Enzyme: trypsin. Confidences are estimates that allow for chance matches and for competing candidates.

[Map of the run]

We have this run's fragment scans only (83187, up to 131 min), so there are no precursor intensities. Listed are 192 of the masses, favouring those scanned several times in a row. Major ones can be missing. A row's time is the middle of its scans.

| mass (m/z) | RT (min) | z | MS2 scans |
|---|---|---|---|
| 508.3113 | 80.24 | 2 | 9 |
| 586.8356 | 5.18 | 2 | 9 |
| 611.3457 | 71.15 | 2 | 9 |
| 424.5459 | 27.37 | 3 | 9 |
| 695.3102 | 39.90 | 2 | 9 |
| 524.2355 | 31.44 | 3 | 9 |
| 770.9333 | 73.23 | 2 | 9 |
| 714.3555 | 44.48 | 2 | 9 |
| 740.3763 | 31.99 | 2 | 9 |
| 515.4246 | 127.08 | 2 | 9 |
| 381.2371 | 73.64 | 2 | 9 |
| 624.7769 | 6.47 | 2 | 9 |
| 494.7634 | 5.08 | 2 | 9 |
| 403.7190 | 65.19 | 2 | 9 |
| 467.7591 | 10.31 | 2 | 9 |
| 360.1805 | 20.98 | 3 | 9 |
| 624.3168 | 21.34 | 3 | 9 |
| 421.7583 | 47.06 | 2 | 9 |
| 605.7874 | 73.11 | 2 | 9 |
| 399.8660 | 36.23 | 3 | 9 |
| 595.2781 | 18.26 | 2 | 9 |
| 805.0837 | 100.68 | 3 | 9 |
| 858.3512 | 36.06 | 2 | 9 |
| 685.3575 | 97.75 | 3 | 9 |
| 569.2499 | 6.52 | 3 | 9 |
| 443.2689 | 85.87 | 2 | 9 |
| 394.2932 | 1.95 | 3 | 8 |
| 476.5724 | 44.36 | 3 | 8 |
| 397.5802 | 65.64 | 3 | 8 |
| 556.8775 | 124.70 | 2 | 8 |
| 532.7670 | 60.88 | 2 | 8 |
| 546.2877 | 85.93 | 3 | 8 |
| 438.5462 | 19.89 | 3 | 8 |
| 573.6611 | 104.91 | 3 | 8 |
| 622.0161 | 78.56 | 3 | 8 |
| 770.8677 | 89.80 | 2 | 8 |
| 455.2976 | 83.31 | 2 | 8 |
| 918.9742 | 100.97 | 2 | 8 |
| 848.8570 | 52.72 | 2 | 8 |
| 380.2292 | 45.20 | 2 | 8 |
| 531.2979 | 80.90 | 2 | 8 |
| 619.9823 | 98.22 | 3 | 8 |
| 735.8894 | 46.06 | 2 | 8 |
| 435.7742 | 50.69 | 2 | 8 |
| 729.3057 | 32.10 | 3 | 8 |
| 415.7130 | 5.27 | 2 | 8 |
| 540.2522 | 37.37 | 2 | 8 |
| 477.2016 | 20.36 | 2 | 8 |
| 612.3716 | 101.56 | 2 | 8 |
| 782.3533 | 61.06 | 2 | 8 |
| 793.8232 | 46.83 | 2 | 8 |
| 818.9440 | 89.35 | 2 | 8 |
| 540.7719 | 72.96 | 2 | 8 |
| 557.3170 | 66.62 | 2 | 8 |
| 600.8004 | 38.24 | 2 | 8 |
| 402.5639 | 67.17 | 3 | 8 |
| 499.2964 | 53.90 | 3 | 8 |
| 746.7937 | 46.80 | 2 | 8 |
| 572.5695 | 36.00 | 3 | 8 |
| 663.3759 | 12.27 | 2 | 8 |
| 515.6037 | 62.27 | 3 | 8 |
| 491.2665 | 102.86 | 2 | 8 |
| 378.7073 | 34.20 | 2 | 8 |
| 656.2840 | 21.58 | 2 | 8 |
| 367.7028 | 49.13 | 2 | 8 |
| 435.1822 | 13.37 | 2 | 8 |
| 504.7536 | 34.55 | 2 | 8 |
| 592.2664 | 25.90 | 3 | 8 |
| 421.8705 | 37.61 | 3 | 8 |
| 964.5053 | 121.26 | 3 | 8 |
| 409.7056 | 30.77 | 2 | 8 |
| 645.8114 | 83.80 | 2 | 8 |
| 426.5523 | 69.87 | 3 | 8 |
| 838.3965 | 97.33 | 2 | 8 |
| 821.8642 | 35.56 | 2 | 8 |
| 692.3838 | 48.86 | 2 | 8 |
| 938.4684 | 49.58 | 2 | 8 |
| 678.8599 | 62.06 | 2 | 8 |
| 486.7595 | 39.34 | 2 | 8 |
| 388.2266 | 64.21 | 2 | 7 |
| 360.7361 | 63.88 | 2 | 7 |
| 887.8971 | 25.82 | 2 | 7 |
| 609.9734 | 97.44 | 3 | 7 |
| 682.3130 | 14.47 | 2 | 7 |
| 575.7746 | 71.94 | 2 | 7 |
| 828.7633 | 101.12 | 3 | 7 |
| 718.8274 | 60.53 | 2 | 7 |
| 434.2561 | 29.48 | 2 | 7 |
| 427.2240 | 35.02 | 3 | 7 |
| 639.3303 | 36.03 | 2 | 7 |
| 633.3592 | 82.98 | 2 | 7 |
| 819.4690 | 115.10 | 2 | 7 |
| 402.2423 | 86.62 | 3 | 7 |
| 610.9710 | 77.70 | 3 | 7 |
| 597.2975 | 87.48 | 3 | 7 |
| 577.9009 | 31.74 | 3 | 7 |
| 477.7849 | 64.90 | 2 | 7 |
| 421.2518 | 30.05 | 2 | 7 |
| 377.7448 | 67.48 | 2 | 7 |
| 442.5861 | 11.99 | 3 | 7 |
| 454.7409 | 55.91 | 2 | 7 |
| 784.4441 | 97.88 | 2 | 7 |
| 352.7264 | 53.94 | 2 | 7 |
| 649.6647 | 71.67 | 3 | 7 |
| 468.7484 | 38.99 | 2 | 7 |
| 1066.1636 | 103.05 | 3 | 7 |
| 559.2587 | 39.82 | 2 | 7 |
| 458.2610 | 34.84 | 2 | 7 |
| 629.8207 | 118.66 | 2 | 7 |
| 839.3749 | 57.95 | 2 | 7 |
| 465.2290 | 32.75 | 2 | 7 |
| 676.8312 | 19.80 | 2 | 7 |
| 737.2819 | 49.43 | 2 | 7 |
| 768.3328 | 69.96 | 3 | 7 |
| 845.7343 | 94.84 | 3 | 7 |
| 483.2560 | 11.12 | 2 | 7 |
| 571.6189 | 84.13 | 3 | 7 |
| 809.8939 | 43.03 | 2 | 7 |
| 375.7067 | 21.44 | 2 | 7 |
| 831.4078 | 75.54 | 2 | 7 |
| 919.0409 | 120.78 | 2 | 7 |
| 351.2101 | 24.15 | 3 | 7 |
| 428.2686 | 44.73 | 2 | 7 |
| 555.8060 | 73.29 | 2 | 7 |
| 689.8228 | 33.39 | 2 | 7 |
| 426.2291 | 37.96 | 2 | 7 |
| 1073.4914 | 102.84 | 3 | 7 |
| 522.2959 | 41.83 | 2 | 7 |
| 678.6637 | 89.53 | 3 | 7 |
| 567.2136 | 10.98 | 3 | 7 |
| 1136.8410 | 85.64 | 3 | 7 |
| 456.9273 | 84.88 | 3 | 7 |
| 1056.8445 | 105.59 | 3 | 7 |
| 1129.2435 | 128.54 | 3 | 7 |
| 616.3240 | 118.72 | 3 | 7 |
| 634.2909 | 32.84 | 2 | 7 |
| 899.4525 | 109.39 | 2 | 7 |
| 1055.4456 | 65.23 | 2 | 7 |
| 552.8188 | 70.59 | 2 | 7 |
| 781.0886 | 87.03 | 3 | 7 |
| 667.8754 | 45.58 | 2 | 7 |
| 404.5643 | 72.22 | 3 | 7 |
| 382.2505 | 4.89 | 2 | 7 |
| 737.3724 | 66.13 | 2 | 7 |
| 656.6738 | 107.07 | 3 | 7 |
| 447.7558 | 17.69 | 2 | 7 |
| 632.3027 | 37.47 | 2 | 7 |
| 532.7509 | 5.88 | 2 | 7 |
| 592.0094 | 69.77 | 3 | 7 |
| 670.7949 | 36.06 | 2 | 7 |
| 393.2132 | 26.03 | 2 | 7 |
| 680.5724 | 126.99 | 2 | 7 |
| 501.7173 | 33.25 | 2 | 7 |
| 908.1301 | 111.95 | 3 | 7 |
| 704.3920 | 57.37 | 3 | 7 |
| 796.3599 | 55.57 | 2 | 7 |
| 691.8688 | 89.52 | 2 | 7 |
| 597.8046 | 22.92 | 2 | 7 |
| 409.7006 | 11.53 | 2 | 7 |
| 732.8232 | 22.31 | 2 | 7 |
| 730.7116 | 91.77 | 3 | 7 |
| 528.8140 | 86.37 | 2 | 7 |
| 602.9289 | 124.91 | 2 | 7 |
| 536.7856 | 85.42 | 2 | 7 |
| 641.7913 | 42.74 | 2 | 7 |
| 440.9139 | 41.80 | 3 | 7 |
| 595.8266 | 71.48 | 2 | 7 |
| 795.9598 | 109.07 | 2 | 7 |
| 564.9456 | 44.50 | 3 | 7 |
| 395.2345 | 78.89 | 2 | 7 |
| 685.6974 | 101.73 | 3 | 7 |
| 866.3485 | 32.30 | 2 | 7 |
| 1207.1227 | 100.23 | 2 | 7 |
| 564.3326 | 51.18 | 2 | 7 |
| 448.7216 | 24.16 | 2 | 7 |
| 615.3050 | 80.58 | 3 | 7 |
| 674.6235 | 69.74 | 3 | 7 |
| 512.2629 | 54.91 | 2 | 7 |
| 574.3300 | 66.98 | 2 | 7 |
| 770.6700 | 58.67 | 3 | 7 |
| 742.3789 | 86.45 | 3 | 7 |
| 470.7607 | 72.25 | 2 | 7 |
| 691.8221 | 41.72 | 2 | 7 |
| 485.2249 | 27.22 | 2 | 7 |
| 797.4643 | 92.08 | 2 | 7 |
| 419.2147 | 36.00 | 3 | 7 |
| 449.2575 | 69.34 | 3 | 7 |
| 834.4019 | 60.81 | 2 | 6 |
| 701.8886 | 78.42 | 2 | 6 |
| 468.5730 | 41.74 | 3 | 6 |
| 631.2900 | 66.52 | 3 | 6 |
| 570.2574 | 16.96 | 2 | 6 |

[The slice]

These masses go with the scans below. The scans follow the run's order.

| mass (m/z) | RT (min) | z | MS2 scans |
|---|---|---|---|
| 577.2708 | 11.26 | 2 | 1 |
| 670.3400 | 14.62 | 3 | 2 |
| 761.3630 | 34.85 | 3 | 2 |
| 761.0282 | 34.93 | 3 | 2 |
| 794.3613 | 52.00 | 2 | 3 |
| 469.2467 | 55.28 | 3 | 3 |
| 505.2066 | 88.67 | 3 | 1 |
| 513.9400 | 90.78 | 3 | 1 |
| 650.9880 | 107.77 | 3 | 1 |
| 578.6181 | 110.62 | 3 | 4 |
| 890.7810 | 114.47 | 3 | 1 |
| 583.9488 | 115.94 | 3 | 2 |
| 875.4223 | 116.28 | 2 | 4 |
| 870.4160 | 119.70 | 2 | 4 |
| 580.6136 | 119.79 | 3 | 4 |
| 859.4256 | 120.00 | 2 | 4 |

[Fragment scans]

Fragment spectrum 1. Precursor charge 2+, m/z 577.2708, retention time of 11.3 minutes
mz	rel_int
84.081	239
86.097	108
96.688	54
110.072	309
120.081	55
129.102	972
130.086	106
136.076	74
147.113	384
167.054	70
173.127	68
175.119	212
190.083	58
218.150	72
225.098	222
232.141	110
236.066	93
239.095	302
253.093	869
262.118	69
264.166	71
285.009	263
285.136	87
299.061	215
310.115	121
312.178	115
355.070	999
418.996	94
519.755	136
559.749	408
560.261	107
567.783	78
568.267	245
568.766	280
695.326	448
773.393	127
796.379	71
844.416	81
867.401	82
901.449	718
First choice: DHGAGNQIEGR, probability 95%
Labelled peaks: 86.097 imm. L/I, 110.072 imm. H, 175.119 y1, 225.098 a2, 232.141 y2, 253.093 b2, 310.115 b3, 519.755 y10++, 568.267 parent-H2O++, 568.766 parent-H2O++ iso1, 773.393 y7, 901.449 y9

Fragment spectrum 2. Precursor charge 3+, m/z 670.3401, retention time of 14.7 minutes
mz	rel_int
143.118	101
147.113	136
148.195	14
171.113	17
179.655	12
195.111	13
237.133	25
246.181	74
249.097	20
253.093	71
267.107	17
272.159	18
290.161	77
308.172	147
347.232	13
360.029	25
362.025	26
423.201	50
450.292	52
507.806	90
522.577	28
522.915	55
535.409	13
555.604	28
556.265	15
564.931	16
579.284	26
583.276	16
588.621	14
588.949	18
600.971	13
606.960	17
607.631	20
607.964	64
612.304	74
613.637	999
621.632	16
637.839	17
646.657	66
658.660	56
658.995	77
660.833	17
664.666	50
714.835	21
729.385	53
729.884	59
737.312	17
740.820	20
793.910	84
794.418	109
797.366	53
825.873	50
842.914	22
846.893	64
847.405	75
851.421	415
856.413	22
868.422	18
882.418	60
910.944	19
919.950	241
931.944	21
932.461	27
First choice: AVHDENAEEDRKQQIVK, probability 99%
Labelled peaks: 143.118 a2, 147.113 y1, 171.113 b2, 237.133 internal VH, 246.181 y2, 253.093 internal HD, 290.161 b3-H2O, 308.172 b3, 423.201 b4, 450.292 y7++, 507.806 y8++, 613.637 y15+++, 646.657 y16+++, 664.666 parent-NH3+++, 729.385 y12++, 729.884 y12++ iso1, 737.312 b7, 793.910 y13++, 794.418 y13++ iso1, 825.873 b14++, 842.914 y14-NH3++, 851.421 y14++, 882.418 b15++, 910.944 y15-H2O++, 919.950 y15++, 931.944 b16++

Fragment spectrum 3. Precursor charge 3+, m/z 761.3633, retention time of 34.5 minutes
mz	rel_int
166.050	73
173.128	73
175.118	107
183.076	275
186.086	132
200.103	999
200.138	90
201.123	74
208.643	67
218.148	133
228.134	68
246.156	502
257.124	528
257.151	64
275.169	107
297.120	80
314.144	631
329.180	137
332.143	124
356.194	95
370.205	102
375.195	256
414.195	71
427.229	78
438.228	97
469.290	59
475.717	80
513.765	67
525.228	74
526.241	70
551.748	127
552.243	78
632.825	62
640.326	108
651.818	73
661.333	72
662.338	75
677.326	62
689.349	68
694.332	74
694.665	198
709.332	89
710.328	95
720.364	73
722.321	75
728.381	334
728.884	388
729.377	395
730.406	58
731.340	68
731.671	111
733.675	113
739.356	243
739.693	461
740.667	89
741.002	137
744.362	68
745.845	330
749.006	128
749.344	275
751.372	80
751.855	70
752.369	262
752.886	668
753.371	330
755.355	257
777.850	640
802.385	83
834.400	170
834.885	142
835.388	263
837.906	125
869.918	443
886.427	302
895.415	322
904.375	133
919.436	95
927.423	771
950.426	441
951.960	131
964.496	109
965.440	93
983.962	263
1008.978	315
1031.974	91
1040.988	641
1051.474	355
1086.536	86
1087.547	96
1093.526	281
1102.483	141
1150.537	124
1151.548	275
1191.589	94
First choice: EANLDAIHDTVHEM(ox)AKDEAR picked at isotope +1, probability 90%
Labelled peaks: 175.118 y1, 183.076 b2-H2O, 246.156 y2, 297.120 b3-H2O, 375.195 y3, 414.195 internal ANLD, 525.228 b5-H2O, 551.748 y9++, 651.818 y11++, 677.326 y12-CH4SO++, 689.349 y6, 694.332 y18+++, 694.665 y18+++ iso1, 709.332 y12++, 710.328 b7-NH3, 739.693 parent-CH4SO+++, 755.355 parent-NH3+++, 777.850 y13++, 834.400 y14++, 837.906 y15-CH4SO++, 869.918 y15++, 927.423 y16++, 965.440 y8, 983.962 y17++, 1031.974 y18-H2O++, 1040.988 y18++, 1102.483 y9

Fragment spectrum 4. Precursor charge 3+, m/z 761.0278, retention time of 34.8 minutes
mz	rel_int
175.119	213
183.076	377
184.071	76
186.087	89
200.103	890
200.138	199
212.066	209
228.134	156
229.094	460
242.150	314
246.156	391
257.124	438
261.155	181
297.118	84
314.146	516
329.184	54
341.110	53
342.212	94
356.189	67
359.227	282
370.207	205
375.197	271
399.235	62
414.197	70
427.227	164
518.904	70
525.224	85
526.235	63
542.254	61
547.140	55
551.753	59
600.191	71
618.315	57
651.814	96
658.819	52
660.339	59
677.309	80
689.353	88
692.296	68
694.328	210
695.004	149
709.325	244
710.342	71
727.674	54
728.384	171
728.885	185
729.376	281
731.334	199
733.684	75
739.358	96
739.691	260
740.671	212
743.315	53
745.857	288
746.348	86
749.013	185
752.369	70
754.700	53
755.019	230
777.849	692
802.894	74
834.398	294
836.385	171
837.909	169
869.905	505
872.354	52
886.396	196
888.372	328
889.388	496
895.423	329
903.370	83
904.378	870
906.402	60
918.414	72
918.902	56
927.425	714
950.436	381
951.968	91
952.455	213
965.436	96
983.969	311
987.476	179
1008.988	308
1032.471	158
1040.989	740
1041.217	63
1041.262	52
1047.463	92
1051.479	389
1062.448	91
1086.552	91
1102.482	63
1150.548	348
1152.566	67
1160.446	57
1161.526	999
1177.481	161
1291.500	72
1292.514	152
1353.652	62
First choice: EANLDAIHDTVHEM(ox)AKDEAR, probability 90%
Labelled peaks: 175.119 y1, 183.076 b2-H2O, 246.156 y2, 297.118 b3-H2O, 375.197 y3, 414.197 internal ANLD, 525.224 b5-H2O, 551.753 y9++, 618.315 y5, 651.814 y11++, 658.819 b12++, 689.353 y6, 694.328 y18+++, 709.325 y12++, 710.342 b7-NH3, 739.691 parent-CH4SO+++, 745.857 y13-CH4SO++, 755.019 parent-H2O+++, 777.849 y13++, 834.398 y14++, 836.385 y7, 837.909 y15-CH4SO++, 869.905 y15++, 895.423 y16-CH4SO++, 918.414 y16-H2O++, 918.902 y16-NH3++, 927.425 y16++, 951.968 y17-CH4SO++, 965.436 y8, 983.969 y17++, 1008.988 y18-CH4SO++, 1032.471 y18-NH3++, 1040.989 y18++, 1102.482 y9

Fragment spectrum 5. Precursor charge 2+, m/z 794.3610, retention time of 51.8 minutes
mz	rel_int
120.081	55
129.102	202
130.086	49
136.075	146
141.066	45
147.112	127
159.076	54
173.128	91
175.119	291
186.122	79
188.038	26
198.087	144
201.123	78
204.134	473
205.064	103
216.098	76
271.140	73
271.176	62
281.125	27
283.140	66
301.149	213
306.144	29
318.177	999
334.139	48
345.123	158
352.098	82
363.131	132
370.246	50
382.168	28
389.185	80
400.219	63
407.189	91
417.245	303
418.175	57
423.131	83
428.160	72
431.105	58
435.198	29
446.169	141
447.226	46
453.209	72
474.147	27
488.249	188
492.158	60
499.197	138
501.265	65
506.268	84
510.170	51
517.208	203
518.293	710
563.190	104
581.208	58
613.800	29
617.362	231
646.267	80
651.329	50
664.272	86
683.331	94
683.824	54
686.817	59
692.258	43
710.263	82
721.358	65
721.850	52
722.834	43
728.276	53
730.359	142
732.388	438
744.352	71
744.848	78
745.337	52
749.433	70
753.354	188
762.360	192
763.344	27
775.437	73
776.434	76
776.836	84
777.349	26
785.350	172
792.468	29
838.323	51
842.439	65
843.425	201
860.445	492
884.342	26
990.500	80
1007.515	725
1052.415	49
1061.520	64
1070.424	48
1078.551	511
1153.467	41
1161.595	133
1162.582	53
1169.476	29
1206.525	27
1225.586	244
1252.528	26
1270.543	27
First choice: not identified

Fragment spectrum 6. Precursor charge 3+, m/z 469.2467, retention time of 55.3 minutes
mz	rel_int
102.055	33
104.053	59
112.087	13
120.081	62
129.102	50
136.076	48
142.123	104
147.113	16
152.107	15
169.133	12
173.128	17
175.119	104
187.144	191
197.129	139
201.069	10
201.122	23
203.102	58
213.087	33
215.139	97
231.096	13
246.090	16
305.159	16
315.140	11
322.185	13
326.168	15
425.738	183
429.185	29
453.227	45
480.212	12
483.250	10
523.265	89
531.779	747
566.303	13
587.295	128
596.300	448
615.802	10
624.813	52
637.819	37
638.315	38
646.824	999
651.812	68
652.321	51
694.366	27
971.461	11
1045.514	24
First choice: ITEPDRQIMFR, probability 99%
Labelled peaks: 102.055 imm. E, 104.053 imm. M, 112.087 imm. R-NH3, 120.081 imm. F, 175.119 y1, 187.144 a2, 197.129 b2-H2O, 203.102 internal TE-CO, 213.087 internal PD, 215.139 b2, 231.096 internal TE, 305.159 y2-NH3, 322.185 y2, 326.168 b3-H2O, 425.738 y6++, 453.227 y3, 483.250 y7++, 523.265 y8-NH3++, 531.779 y8++, 566.303 y4, 587.295 y9-H2O++, 596.300 y9++, 637.819 y10-H2O++, 638.315 y10-NH3++, 646.824 y10++, 694.366 y5, 1045.514 y8-NH3

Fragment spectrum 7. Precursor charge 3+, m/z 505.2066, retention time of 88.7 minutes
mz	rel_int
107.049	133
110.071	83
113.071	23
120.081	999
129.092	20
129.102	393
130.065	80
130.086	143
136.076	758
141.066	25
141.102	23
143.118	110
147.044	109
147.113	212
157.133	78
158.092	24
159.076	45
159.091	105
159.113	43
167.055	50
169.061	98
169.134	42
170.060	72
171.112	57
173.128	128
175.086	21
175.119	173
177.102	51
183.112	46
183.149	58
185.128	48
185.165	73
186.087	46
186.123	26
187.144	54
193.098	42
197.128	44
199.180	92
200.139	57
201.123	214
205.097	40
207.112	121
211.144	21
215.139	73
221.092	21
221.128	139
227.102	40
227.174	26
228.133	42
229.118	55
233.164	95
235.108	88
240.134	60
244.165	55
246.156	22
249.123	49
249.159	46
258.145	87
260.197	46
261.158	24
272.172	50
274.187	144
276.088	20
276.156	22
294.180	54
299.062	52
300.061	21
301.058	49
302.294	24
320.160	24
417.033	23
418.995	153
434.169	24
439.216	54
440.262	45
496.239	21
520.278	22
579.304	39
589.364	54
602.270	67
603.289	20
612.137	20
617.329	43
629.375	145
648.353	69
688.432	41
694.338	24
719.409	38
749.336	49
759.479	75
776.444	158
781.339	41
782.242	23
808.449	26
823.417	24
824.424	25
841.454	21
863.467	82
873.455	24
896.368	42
First choice: no confident match

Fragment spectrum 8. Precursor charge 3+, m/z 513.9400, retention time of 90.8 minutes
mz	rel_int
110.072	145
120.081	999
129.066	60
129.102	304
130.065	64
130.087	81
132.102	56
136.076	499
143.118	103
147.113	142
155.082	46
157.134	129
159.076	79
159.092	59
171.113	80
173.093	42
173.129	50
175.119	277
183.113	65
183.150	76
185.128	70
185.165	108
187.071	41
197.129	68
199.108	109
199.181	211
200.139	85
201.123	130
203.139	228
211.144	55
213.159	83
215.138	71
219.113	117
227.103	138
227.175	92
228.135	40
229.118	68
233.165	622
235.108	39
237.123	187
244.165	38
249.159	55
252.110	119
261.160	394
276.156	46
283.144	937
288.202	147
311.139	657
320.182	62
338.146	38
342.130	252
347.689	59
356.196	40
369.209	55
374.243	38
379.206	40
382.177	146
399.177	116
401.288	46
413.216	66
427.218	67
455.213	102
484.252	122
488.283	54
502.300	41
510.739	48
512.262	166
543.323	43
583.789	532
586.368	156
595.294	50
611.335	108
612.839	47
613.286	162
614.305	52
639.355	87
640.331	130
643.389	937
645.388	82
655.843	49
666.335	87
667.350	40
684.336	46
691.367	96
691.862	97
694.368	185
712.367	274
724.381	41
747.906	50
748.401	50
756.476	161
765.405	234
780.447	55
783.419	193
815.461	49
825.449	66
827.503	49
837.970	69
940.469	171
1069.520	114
First choice: FLLPEDIVEAHEK, probability 99%
Labelled peaks: 110.072 imm. H, 120.081 imm. F, 129.102 y1-H2O, 130.087 y1-NH3, 147.113 y1, 233.165 a2, 261.160 b2, 276.156 y2, 338.146 internal EAH, 342.130 internal PED, 374.243 b3, 413.216 y3, 455.213 internal LPED, 484.252 y4, 583.789 y10++, 640.331 y11++, 712.367 y6, 825.449 y7, 940.469 y8, 1069.520 y9

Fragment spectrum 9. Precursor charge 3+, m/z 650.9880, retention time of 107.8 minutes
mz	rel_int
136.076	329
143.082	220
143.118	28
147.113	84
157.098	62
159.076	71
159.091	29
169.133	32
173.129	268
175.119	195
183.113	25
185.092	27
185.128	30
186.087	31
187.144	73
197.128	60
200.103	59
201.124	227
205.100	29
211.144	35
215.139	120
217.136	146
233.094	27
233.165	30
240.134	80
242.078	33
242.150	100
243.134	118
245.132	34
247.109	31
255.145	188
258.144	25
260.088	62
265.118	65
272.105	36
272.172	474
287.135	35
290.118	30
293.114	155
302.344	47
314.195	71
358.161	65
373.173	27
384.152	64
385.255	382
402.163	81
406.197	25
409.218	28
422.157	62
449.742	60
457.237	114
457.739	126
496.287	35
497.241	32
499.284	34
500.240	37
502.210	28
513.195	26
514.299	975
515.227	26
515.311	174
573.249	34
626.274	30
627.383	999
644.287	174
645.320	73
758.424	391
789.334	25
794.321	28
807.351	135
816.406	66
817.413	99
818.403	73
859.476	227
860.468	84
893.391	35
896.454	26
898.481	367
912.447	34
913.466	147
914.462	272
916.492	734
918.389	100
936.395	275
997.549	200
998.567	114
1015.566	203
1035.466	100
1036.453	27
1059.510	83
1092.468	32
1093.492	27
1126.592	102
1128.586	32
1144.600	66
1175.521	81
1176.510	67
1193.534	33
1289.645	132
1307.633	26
First choice: AAGSDLEYEVGTMIEIPR, probability 99%
Labelled peaks: 136.076 imm. Y, 143.082 b2, 157.098 internal VG, 159.076 internal GT, 175.119 y1, 200.103 b3, 205.100 internal TM-CO, 211.144 internal IP, 215.139 internal LE-CO, 217.136 internal MI-CO, 233.094 internal TM, 240.134 internal VGT-H2O, 242.078 internal GSD-H2O, 243.134 internal LE, 245.132 internal MI, 255.145 y2-NH3, 258.144 internal VGT, 260.088 internal GSD, 265.118 internal EY-CO, 272.105 internal GTM-H2O, 272.172 y2, 287.135 b4, 290.118 internal GTM, 293.114 internal EY, 314.195 y5++, 358.161 internal DLE, 373.173 internal GSDL, 384.152 b5-H2O, 385.255 y3, 402.163 b5, 406.197 internal LEY, 422.157 internal EYE, 449.742 y8-H2O++, 496.287 y4-H2O, 497.241 b6-H2O, 499.284 y9-H2O++, 514.299 y4, 626.274 b7-H2O, 627.383 y5, 644.287 b7, 758.424 y6, 807.351 b8, 859.476 y7, 898.481 y8-H2O, 916.492 y8, 918.389 b9-H2O, 936.395 b9, 997.549 y9-H2O, 1015.566 y9, 1035.466 b10, 1126.592 y10-H2O, 1144.600 y10, 1175.521 b12-H2O, 1193.534 b12

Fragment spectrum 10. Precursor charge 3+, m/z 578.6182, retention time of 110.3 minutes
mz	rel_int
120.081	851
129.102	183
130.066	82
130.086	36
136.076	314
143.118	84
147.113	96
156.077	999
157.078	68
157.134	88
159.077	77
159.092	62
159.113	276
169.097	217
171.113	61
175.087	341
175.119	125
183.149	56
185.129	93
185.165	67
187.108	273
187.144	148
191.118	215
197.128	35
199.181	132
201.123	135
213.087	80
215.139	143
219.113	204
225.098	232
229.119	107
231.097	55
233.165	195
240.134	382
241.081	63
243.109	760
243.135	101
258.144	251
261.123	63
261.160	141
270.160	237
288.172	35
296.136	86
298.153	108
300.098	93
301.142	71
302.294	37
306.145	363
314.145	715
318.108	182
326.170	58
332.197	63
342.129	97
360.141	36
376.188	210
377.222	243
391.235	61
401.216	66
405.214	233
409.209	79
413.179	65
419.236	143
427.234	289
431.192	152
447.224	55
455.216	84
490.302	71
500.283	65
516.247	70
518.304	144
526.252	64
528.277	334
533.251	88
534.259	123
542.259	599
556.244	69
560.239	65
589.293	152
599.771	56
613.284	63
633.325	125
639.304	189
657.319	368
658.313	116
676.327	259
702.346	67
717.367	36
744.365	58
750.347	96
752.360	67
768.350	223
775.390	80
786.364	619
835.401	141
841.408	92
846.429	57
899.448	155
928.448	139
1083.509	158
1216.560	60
First choice: VSAFIDW(ox)IEETIASH, probability 90%
Labelled peaks: 120.081 imm. F, 156.077 y1, 157.134 internal IA-CO, 159.077 internal SA, 159.092 imm. W, 159.113 a2, 169.097 b2-H2O, 185.129 internal IA, 187.108 b2, 187.144 internal TI-CO, 191.118 internal AF-CO, 197.128 internal TI-H2O, 201.123 internal ID-CO, 213.087 internal ET-H2O, 215.139 internal TI, 219.113 internal AF, 225.098 y2-H2O, 229.119 internal ID, 231.097 internal ET, 233.165 internal FI-CO, 240.134 b3-H2O, 243.109 y2, 243.135 internal IE, 258.144 b3, 261.160 internal FI, 296.136 y3-H2O, 306.145 internal SAF, 314.145 y3, 318.108 internal DW(ox), 332.197 internal AFI, 342.129 internal EET-H2O, 360.141 internal EET, 376.188 internal FID, 377.222 a4, 405.214 b4, 427.234 y4, 431.192 internal IDW(ox), 447.224 internal AFID, 490.302 a5, 500.283 b5-H2O, 518.304 b5, 528.277 y5, 542.259 y9-H2O++, 560.239 internal DW(ox)IE, 599.771 y10-H2O++, 633.325 b6, 639.304 y6-H2O, 657.319 y6, 768.350 y7-H2O, 786.364 y7, 835.401 b7, 899.448 y8, 1083.509 y9-H2O, 1216.560 y10

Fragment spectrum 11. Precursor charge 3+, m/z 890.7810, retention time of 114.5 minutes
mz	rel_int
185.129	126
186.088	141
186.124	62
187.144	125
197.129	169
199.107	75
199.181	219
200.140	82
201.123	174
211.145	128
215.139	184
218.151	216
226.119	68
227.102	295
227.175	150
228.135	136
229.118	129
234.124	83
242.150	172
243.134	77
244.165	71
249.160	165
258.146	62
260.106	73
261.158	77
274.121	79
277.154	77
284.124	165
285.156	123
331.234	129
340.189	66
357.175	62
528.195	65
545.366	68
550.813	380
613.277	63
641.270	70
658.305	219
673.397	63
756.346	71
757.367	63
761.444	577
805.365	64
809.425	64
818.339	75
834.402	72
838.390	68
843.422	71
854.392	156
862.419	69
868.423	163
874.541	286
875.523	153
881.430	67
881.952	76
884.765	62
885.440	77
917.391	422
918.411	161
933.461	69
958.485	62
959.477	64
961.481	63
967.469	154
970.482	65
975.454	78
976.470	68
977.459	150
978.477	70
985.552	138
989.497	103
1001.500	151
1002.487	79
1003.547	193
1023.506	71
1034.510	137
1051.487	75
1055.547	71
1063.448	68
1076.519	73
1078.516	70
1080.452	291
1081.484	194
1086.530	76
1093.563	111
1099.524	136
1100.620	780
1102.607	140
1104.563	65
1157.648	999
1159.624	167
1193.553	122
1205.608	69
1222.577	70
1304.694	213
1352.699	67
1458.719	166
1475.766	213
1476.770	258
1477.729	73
First choice: AAGC(cam)NALC(cam)VYLGNFGPEISETLLAK picked at isotope +2, probability 98%
Labelled peaks: 185.129 internal AL, 186.088 internal NA, 187.144 internal TL-CO, 197.129 internal TL-H2O, 199.107 internal PE-CO, 199.181 internal LL-CO, 200.140 y2-H2O, 201.123 y2-NH3, 215.139 internal TL, 218.151 y2, 227.102 internal PE, 227.175 internal LL, 243.134 internal EI, 249.160 internal YL-CO, 260.106 internal C(cam)V, 274.121 internal LC(cam), 277.154 internal YL, 284.124 internal GPE, 285.156 internal LGN, 331.234 y3, 340.189 internal PEI, 528.195 b6-NH3, 545.366 y5, 550.813 y10++, 641.270 b7-NH3, 658.305 b7, 761.444 y7, 818.339 b8, 874.541 y8, 917.391 b9, 985.552 y9-H2O, 1063.448 b10-NH3, 1080.452 b10, 1100.620 y10, 1157.648 y11, 1193.553 b11, 1304.694 y12, 1458.719 y14-NH3, 1475.766 y14, 1476.770 y14 iso1

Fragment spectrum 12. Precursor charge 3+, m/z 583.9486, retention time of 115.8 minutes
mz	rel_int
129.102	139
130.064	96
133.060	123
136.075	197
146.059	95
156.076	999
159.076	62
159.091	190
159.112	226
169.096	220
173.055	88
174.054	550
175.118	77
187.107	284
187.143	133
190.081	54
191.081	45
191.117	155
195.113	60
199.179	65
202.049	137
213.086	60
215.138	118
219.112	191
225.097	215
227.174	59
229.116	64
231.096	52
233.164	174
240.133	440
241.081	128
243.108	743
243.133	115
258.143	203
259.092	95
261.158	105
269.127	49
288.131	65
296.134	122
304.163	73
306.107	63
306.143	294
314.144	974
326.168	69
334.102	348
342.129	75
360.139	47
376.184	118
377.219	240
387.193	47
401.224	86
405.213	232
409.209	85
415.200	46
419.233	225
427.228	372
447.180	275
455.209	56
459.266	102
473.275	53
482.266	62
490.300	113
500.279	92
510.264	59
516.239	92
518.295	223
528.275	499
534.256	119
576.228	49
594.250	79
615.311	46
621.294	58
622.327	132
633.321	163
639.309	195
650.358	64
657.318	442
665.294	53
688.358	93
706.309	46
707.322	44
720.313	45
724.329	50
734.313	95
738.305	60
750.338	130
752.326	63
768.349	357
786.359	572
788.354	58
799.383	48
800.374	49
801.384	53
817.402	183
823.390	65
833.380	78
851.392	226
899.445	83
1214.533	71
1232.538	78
Against scan 10, this peptide measures about 15.99 Da heavier. Shared peaks include that scan's y1, y2, y3, y4, y5, y6, y7 and y8. Moved by the same mass: scan 10's b7 to 851.392, y10 to 1232.538.
First choice: VSAFIDW(diox)IEETIASH, probability 90%
Labelled peaks: 156.076 y1, 159.076 internal SA, 159.091 imm. W, 159.112 a2, 169.096 b2-H2O, 187.107 b2, 187.143 internal TI-CO, 191.117 internal AF-CO, 213.086 internal ET-H2O, 215.138 internal TI, 219.112 internal AF, 225.097 y2-H2O, 229.116 internal ID, 231.096 internal ET, 233.164 internal FI-CO, 240.133 b3-H2O, 241.081 internal EE-H2O, 243.108 y2, 243.133 internal IE, 258.143 b3, 259.092 internal EE, 261.158 internal FI, 288.131 internal SAF-H2O, 296.134 y3-H2O, 306.107 internal DW(diox)-CO, 306.143 internal SAF, 314.144 y3, 334.102 internal DW(diox), 342.129 internal EET-H2O, 360.139 internal EET, 376.184 internal FID, 377.219 a4, 405.213 b4, 427.228 y4, 490.300 a5, 510.264 y5-H2O, 518.295 b5, 528.275 y5, 576.228 internal DW(diox)IE, 594.250 internal FIDW(diox), 615.311 b6-H2O, 633.321 b6, 639.309 y6-H2O, 657.318 y6, 768.349 y7-H2O, 786.359 y7, 823.390 a7, 833.380 b7-H2O, 851.392 b7, 899.445 y8, 1214.533 y10-H2O, 1232.538 y10

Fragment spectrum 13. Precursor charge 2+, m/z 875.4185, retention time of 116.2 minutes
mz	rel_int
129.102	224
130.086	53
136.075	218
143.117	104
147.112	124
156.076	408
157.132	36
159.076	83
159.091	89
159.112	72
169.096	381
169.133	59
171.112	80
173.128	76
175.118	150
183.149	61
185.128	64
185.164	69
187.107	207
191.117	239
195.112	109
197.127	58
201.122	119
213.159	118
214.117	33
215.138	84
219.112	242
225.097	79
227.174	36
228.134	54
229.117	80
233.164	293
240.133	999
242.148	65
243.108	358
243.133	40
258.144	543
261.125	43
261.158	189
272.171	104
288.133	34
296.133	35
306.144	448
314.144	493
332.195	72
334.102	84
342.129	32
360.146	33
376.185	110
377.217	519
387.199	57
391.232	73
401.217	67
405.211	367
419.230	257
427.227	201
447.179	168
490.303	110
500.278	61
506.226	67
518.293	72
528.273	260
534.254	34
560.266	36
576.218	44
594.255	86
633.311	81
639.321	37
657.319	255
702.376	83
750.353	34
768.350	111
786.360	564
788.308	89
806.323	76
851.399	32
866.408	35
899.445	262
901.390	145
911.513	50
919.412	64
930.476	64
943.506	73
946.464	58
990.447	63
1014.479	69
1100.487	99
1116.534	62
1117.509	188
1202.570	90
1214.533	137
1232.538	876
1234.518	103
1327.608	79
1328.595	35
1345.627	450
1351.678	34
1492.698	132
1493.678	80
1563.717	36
The same neutral mass as scan 12, at another charge and at about the same time. The peaks in common include that scan's y2, y3, y4, y5, y6, y7, y8 and y10.
First choice: VSAFIDW(diox)IEETIASH, probability 90%
Labelled peaks: 156.076 y1, 157.132 internal IA-CO, 159.076 internal SA, 159.091 imm. W, 159.112 a2, 169.096 b2-H2O, 185.128 internal IA, 187.107 b2, 191.117 internal AF-CO, 197.127 internal TI-H2O, 201.122 internal ID-CO, 215.138 internal TI, 219.112 internal AF, 225.097 y2-H2O, 229.117 internal ID, 233.164 internal FI-CO, 240.133 b3-H2O, 243.108 y2, 243.133 internal IE, 258.144 b3, 261.158 internal FI, 288.133 internal SAF-H2O, 296.133 y3-H2O, 306.144 internal SAF, 314.144 y3, 332.195 internal AFI, 334.102 internal DW(diox), 376.185 internal FID, 377.217 a4, 387.199 b4-H2O, 405.211 b4, 419.230 internal SAFI, 427.227 y4, 490.303 a5, 500.278 b5-H2O, 518.293 b5, 528.273 y5, 560.266 internal IDW(diox)I, 594.255 internal FIDW(diox), 657.319 y6, 768.350 y7-H2O, 786.360 y7, 851.399 b7, 866.408 parent-H2O++, 899.445 y8, 946.464 b8-H2O, 1117.509 y9, 1214.533 y10-H2O, 1232.538 y10, 1327.608 y11-H2O, 1345.627 y11, 1492.698 y12, 1563.717 y13

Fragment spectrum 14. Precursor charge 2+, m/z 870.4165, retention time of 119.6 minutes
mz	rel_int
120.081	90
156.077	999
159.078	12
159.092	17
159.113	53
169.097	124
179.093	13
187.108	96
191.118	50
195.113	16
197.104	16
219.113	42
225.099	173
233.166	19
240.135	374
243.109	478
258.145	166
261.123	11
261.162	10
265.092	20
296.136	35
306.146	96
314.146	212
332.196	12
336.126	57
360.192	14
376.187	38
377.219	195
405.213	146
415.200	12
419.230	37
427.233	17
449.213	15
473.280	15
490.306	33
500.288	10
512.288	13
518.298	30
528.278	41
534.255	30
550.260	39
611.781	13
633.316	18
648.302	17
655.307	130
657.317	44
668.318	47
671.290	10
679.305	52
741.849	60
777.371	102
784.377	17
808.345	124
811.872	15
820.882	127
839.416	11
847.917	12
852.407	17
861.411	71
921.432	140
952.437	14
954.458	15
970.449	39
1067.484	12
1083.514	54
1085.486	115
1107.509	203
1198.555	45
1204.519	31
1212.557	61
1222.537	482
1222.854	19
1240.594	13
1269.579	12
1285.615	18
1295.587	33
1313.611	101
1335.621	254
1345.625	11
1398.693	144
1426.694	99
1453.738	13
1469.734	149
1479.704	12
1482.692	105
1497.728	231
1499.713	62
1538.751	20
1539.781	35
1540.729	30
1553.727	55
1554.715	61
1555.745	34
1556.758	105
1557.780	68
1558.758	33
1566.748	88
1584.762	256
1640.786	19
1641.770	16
Relative to scan 10, this peptide measures about 5.99 Da heavier. Recurring here: that scan's b4, b5, y1, y2, y3, y4, y5 and y6. Shifted by that mass: scan 10's y10 to 1222.537.
First choice: VSAFIDWIEETIASH and a sodium ion in place of a proton (+21.982 Da), position not fixed by the fragments, probability 90%
Labelled peaks: 120.081 imm. F, 156.077 y1, 159.078 internal SA, 159.092 imm. W, 159.113 a2, 169.097 b2-H2O, 187.108 b2, 191.118 internal AF-CO, 219.113 internal AF, 225.099 y2-H2O, 233.166 internal FI-CO, 240.135 b3-H2O, 243.109 y2, 258.145 b3, 261.162 internal FI, 296.136 y3-H2O, 306.146 internal SAF, 314.146 y3, 332.196 internal AFI, 376.187 internal FID, 377.219 a4, 405.213 b4, 415.200 internal IDW, 419.230 internal SAFI, 427.233 y4, 490.306 a5, 500.288 b5-H2O, 518.298 b5, 528.278 y5, 657.317 y6, 668.318 y11++, 741.849 y12++, 777.371 y13++, 808.345 y7, 811.872 y14-H2O++, 820.882 y14++, 861.411 parent-H2O++, 921.432 y8, 1083.514 b9, 1107.509 y9, 1204.519 y10-H2O, 1212.557 b10, 1222.537 y10, 1285.615 a11, 1295.587 b11-H2O, 1313.611 b11, 1335.621 y11, 1398.693 a12, 1426.694 b12, 1469.734 a13, 1479.704 b13-H2O, 1482.692 y12, 1497.728 b13, 1553.727 y13, 1556.758 a14, 1566.748 b14-H2O, 1584.762 b14

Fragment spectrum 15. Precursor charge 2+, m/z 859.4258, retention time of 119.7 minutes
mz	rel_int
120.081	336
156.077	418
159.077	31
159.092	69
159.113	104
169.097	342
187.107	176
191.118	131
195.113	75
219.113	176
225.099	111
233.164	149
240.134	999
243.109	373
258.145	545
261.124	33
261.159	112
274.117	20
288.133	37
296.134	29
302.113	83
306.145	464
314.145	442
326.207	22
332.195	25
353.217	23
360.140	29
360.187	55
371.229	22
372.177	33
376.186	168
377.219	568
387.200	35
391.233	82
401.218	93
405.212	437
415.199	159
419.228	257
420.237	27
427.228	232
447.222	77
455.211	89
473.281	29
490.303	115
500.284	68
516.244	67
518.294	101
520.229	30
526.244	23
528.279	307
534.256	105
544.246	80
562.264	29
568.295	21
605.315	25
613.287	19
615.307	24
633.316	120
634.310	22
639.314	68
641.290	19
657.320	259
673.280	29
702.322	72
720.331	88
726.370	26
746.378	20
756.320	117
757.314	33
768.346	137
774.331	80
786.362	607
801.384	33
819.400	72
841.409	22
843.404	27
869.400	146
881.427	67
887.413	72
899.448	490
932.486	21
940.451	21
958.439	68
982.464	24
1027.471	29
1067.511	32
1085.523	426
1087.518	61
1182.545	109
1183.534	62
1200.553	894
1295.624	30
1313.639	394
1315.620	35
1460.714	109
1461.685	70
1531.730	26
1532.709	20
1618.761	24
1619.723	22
Relative to scan 10, the neutral mass is about 16.00 Da lighter. Recurring here: that scan's y1, y2, y3, y4, y5, y6, y7 and y8. Moved by the same mass: that scan's b7 to 819.400, y10 to 1200.553.
First choice: VSAFIDWIEETIASH, probability 99%
Labelled peaks: 120.081 imm. F, 156.077 y1, 159.077 internal SA, 159.092 imm. W, 159.113 a2, 169.097 b2-H2O, 187.107 b2, 191.118 internal AF-CO, 219.113 internal AF, 225.099 y2-H2O, 233.164 internal FI-CO, 240.134 b3-H2O, 243.109 y2, 258.145 b3, 261.159 internal FI, 274.117 internal DW-CO, 288.133 internal SAF-H2O, 296.134 y3-H2O, 302.113 internal DW, 306.145 internal SAF, 314.145 y3, 332.195 internal AFI, 360.140 internal EET, 372.177 internal IEE, 376.186 internal FID, 377.219 a4, 387.200 b4-H2O, 405.212 b4, 415.199 internal IDW, 419.228 internal SAFI, 427.228 y4, 447.222 internal AFID, 490.303 a5, 500.284 b5-H2O, 518.294 b5, 528.279 y5, 534.256 y9-H2O++, 562.264 internal FIDW, 615.307 b6-H2O, 633.316 b6, 639.314 y6-H2O, 657.320 y6, 768.346 y7-H2O, 786.362 y7, 801.384 b7-H2O, 819.400 b7, 881.427 y8-H2O, 899.448 y8, 932.486 b8, 1067.511 y9-H2O, 1085.523 y9, 1182.545 y10-H2O, 1200.553 y10, 1295.624 y11-H2O, 1313.639 y11, 1460.714 y12, 1531.730 y13, 1618.761 y14

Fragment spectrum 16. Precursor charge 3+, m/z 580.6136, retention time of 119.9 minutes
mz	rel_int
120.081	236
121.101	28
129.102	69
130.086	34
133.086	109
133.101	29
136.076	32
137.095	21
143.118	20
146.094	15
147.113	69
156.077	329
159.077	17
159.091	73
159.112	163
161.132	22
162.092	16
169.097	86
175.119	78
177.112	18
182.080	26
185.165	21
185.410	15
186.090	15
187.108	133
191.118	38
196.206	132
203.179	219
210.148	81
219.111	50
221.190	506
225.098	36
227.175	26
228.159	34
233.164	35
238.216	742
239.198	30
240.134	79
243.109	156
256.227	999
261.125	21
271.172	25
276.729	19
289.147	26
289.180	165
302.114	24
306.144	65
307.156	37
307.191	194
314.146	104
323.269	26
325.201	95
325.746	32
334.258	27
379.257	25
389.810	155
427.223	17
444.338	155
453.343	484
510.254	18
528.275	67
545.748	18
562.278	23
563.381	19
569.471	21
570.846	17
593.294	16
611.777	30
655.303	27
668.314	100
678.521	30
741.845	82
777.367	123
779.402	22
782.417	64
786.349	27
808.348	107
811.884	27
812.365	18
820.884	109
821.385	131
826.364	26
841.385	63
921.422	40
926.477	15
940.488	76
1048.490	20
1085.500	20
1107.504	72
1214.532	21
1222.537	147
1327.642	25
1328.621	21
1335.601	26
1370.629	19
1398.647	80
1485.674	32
Same neutral mass as scan 14, in a different charge state and at about the same time. Recurring here: scan 14's y8, y9, y10, y11, y11++, y12++, y13++ and y14++.
First choice: VSAFIDWIEETIASH with a sodium ion in place of a proton (+21.982 Da) (unlocalised), probability 90%
Labelled peaks: 120.081 imm. F, 156.077 y1, 159.091 imm. W, 159.112 a2, 169.097 b2-H2O, 187.108 b2, 225.098 y2-H2O, 240.134 b3-H2O, 243.109 y2, 306.144 internal SAF, 314.146 y3, 427.223 y4, 528.275 y5, 611.777 y10++, 668.314 y11++, 741.845 y12++, 777.367 y13++, 808.348 y7, 811.884 y14-H2O++, 820.884 y14++, 821.385 y14++ iso1, 921.422 y8, 1107.504 y9, 1222.537 y10, 1335.601 y11

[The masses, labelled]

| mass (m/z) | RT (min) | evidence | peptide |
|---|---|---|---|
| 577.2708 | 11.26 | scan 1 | DHGAGNQIEGR |
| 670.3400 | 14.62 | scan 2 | AVHDENAEEDRKQQIVK |
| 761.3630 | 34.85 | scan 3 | EANLDAIHDTVHEM(ox)AKDEAR picked at isotope +1 |
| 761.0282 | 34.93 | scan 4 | EANLDAIHDTVHEM(ox)AKDEAR |
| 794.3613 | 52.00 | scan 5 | no label |
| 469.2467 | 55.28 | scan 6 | ITEPDRQIMFR |
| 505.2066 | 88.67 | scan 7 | no label |
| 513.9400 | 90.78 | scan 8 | FLLPEDIVEAHEK |
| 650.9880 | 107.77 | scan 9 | AAGSDLEYEVGTMIEIPR |
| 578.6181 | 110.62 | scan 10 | VSAFIDW(ox)IEETIASH |
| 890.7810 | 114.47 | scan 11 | AAGC(cam)NALC(cam)VYLGNFGPEISETLLAK picked at isotope +2 |
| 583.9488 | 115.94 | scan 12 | VSAFIDW(diox)IEETIASH |
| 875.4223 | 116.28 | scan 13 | VSAFIDW(diox)IEETIASH |
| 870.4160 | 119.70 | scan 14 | VSAFIDWIEETIASH + a sodium ion in place of a proton (+21.982 Da) (site open) |
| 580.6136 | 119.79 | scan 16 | VSAFIDWIEETIASH with a sodium ion in place of a proton (+21.982 Da) (unlocalised) |
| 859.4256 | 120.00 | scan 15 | VSAFIDWIEETIASH |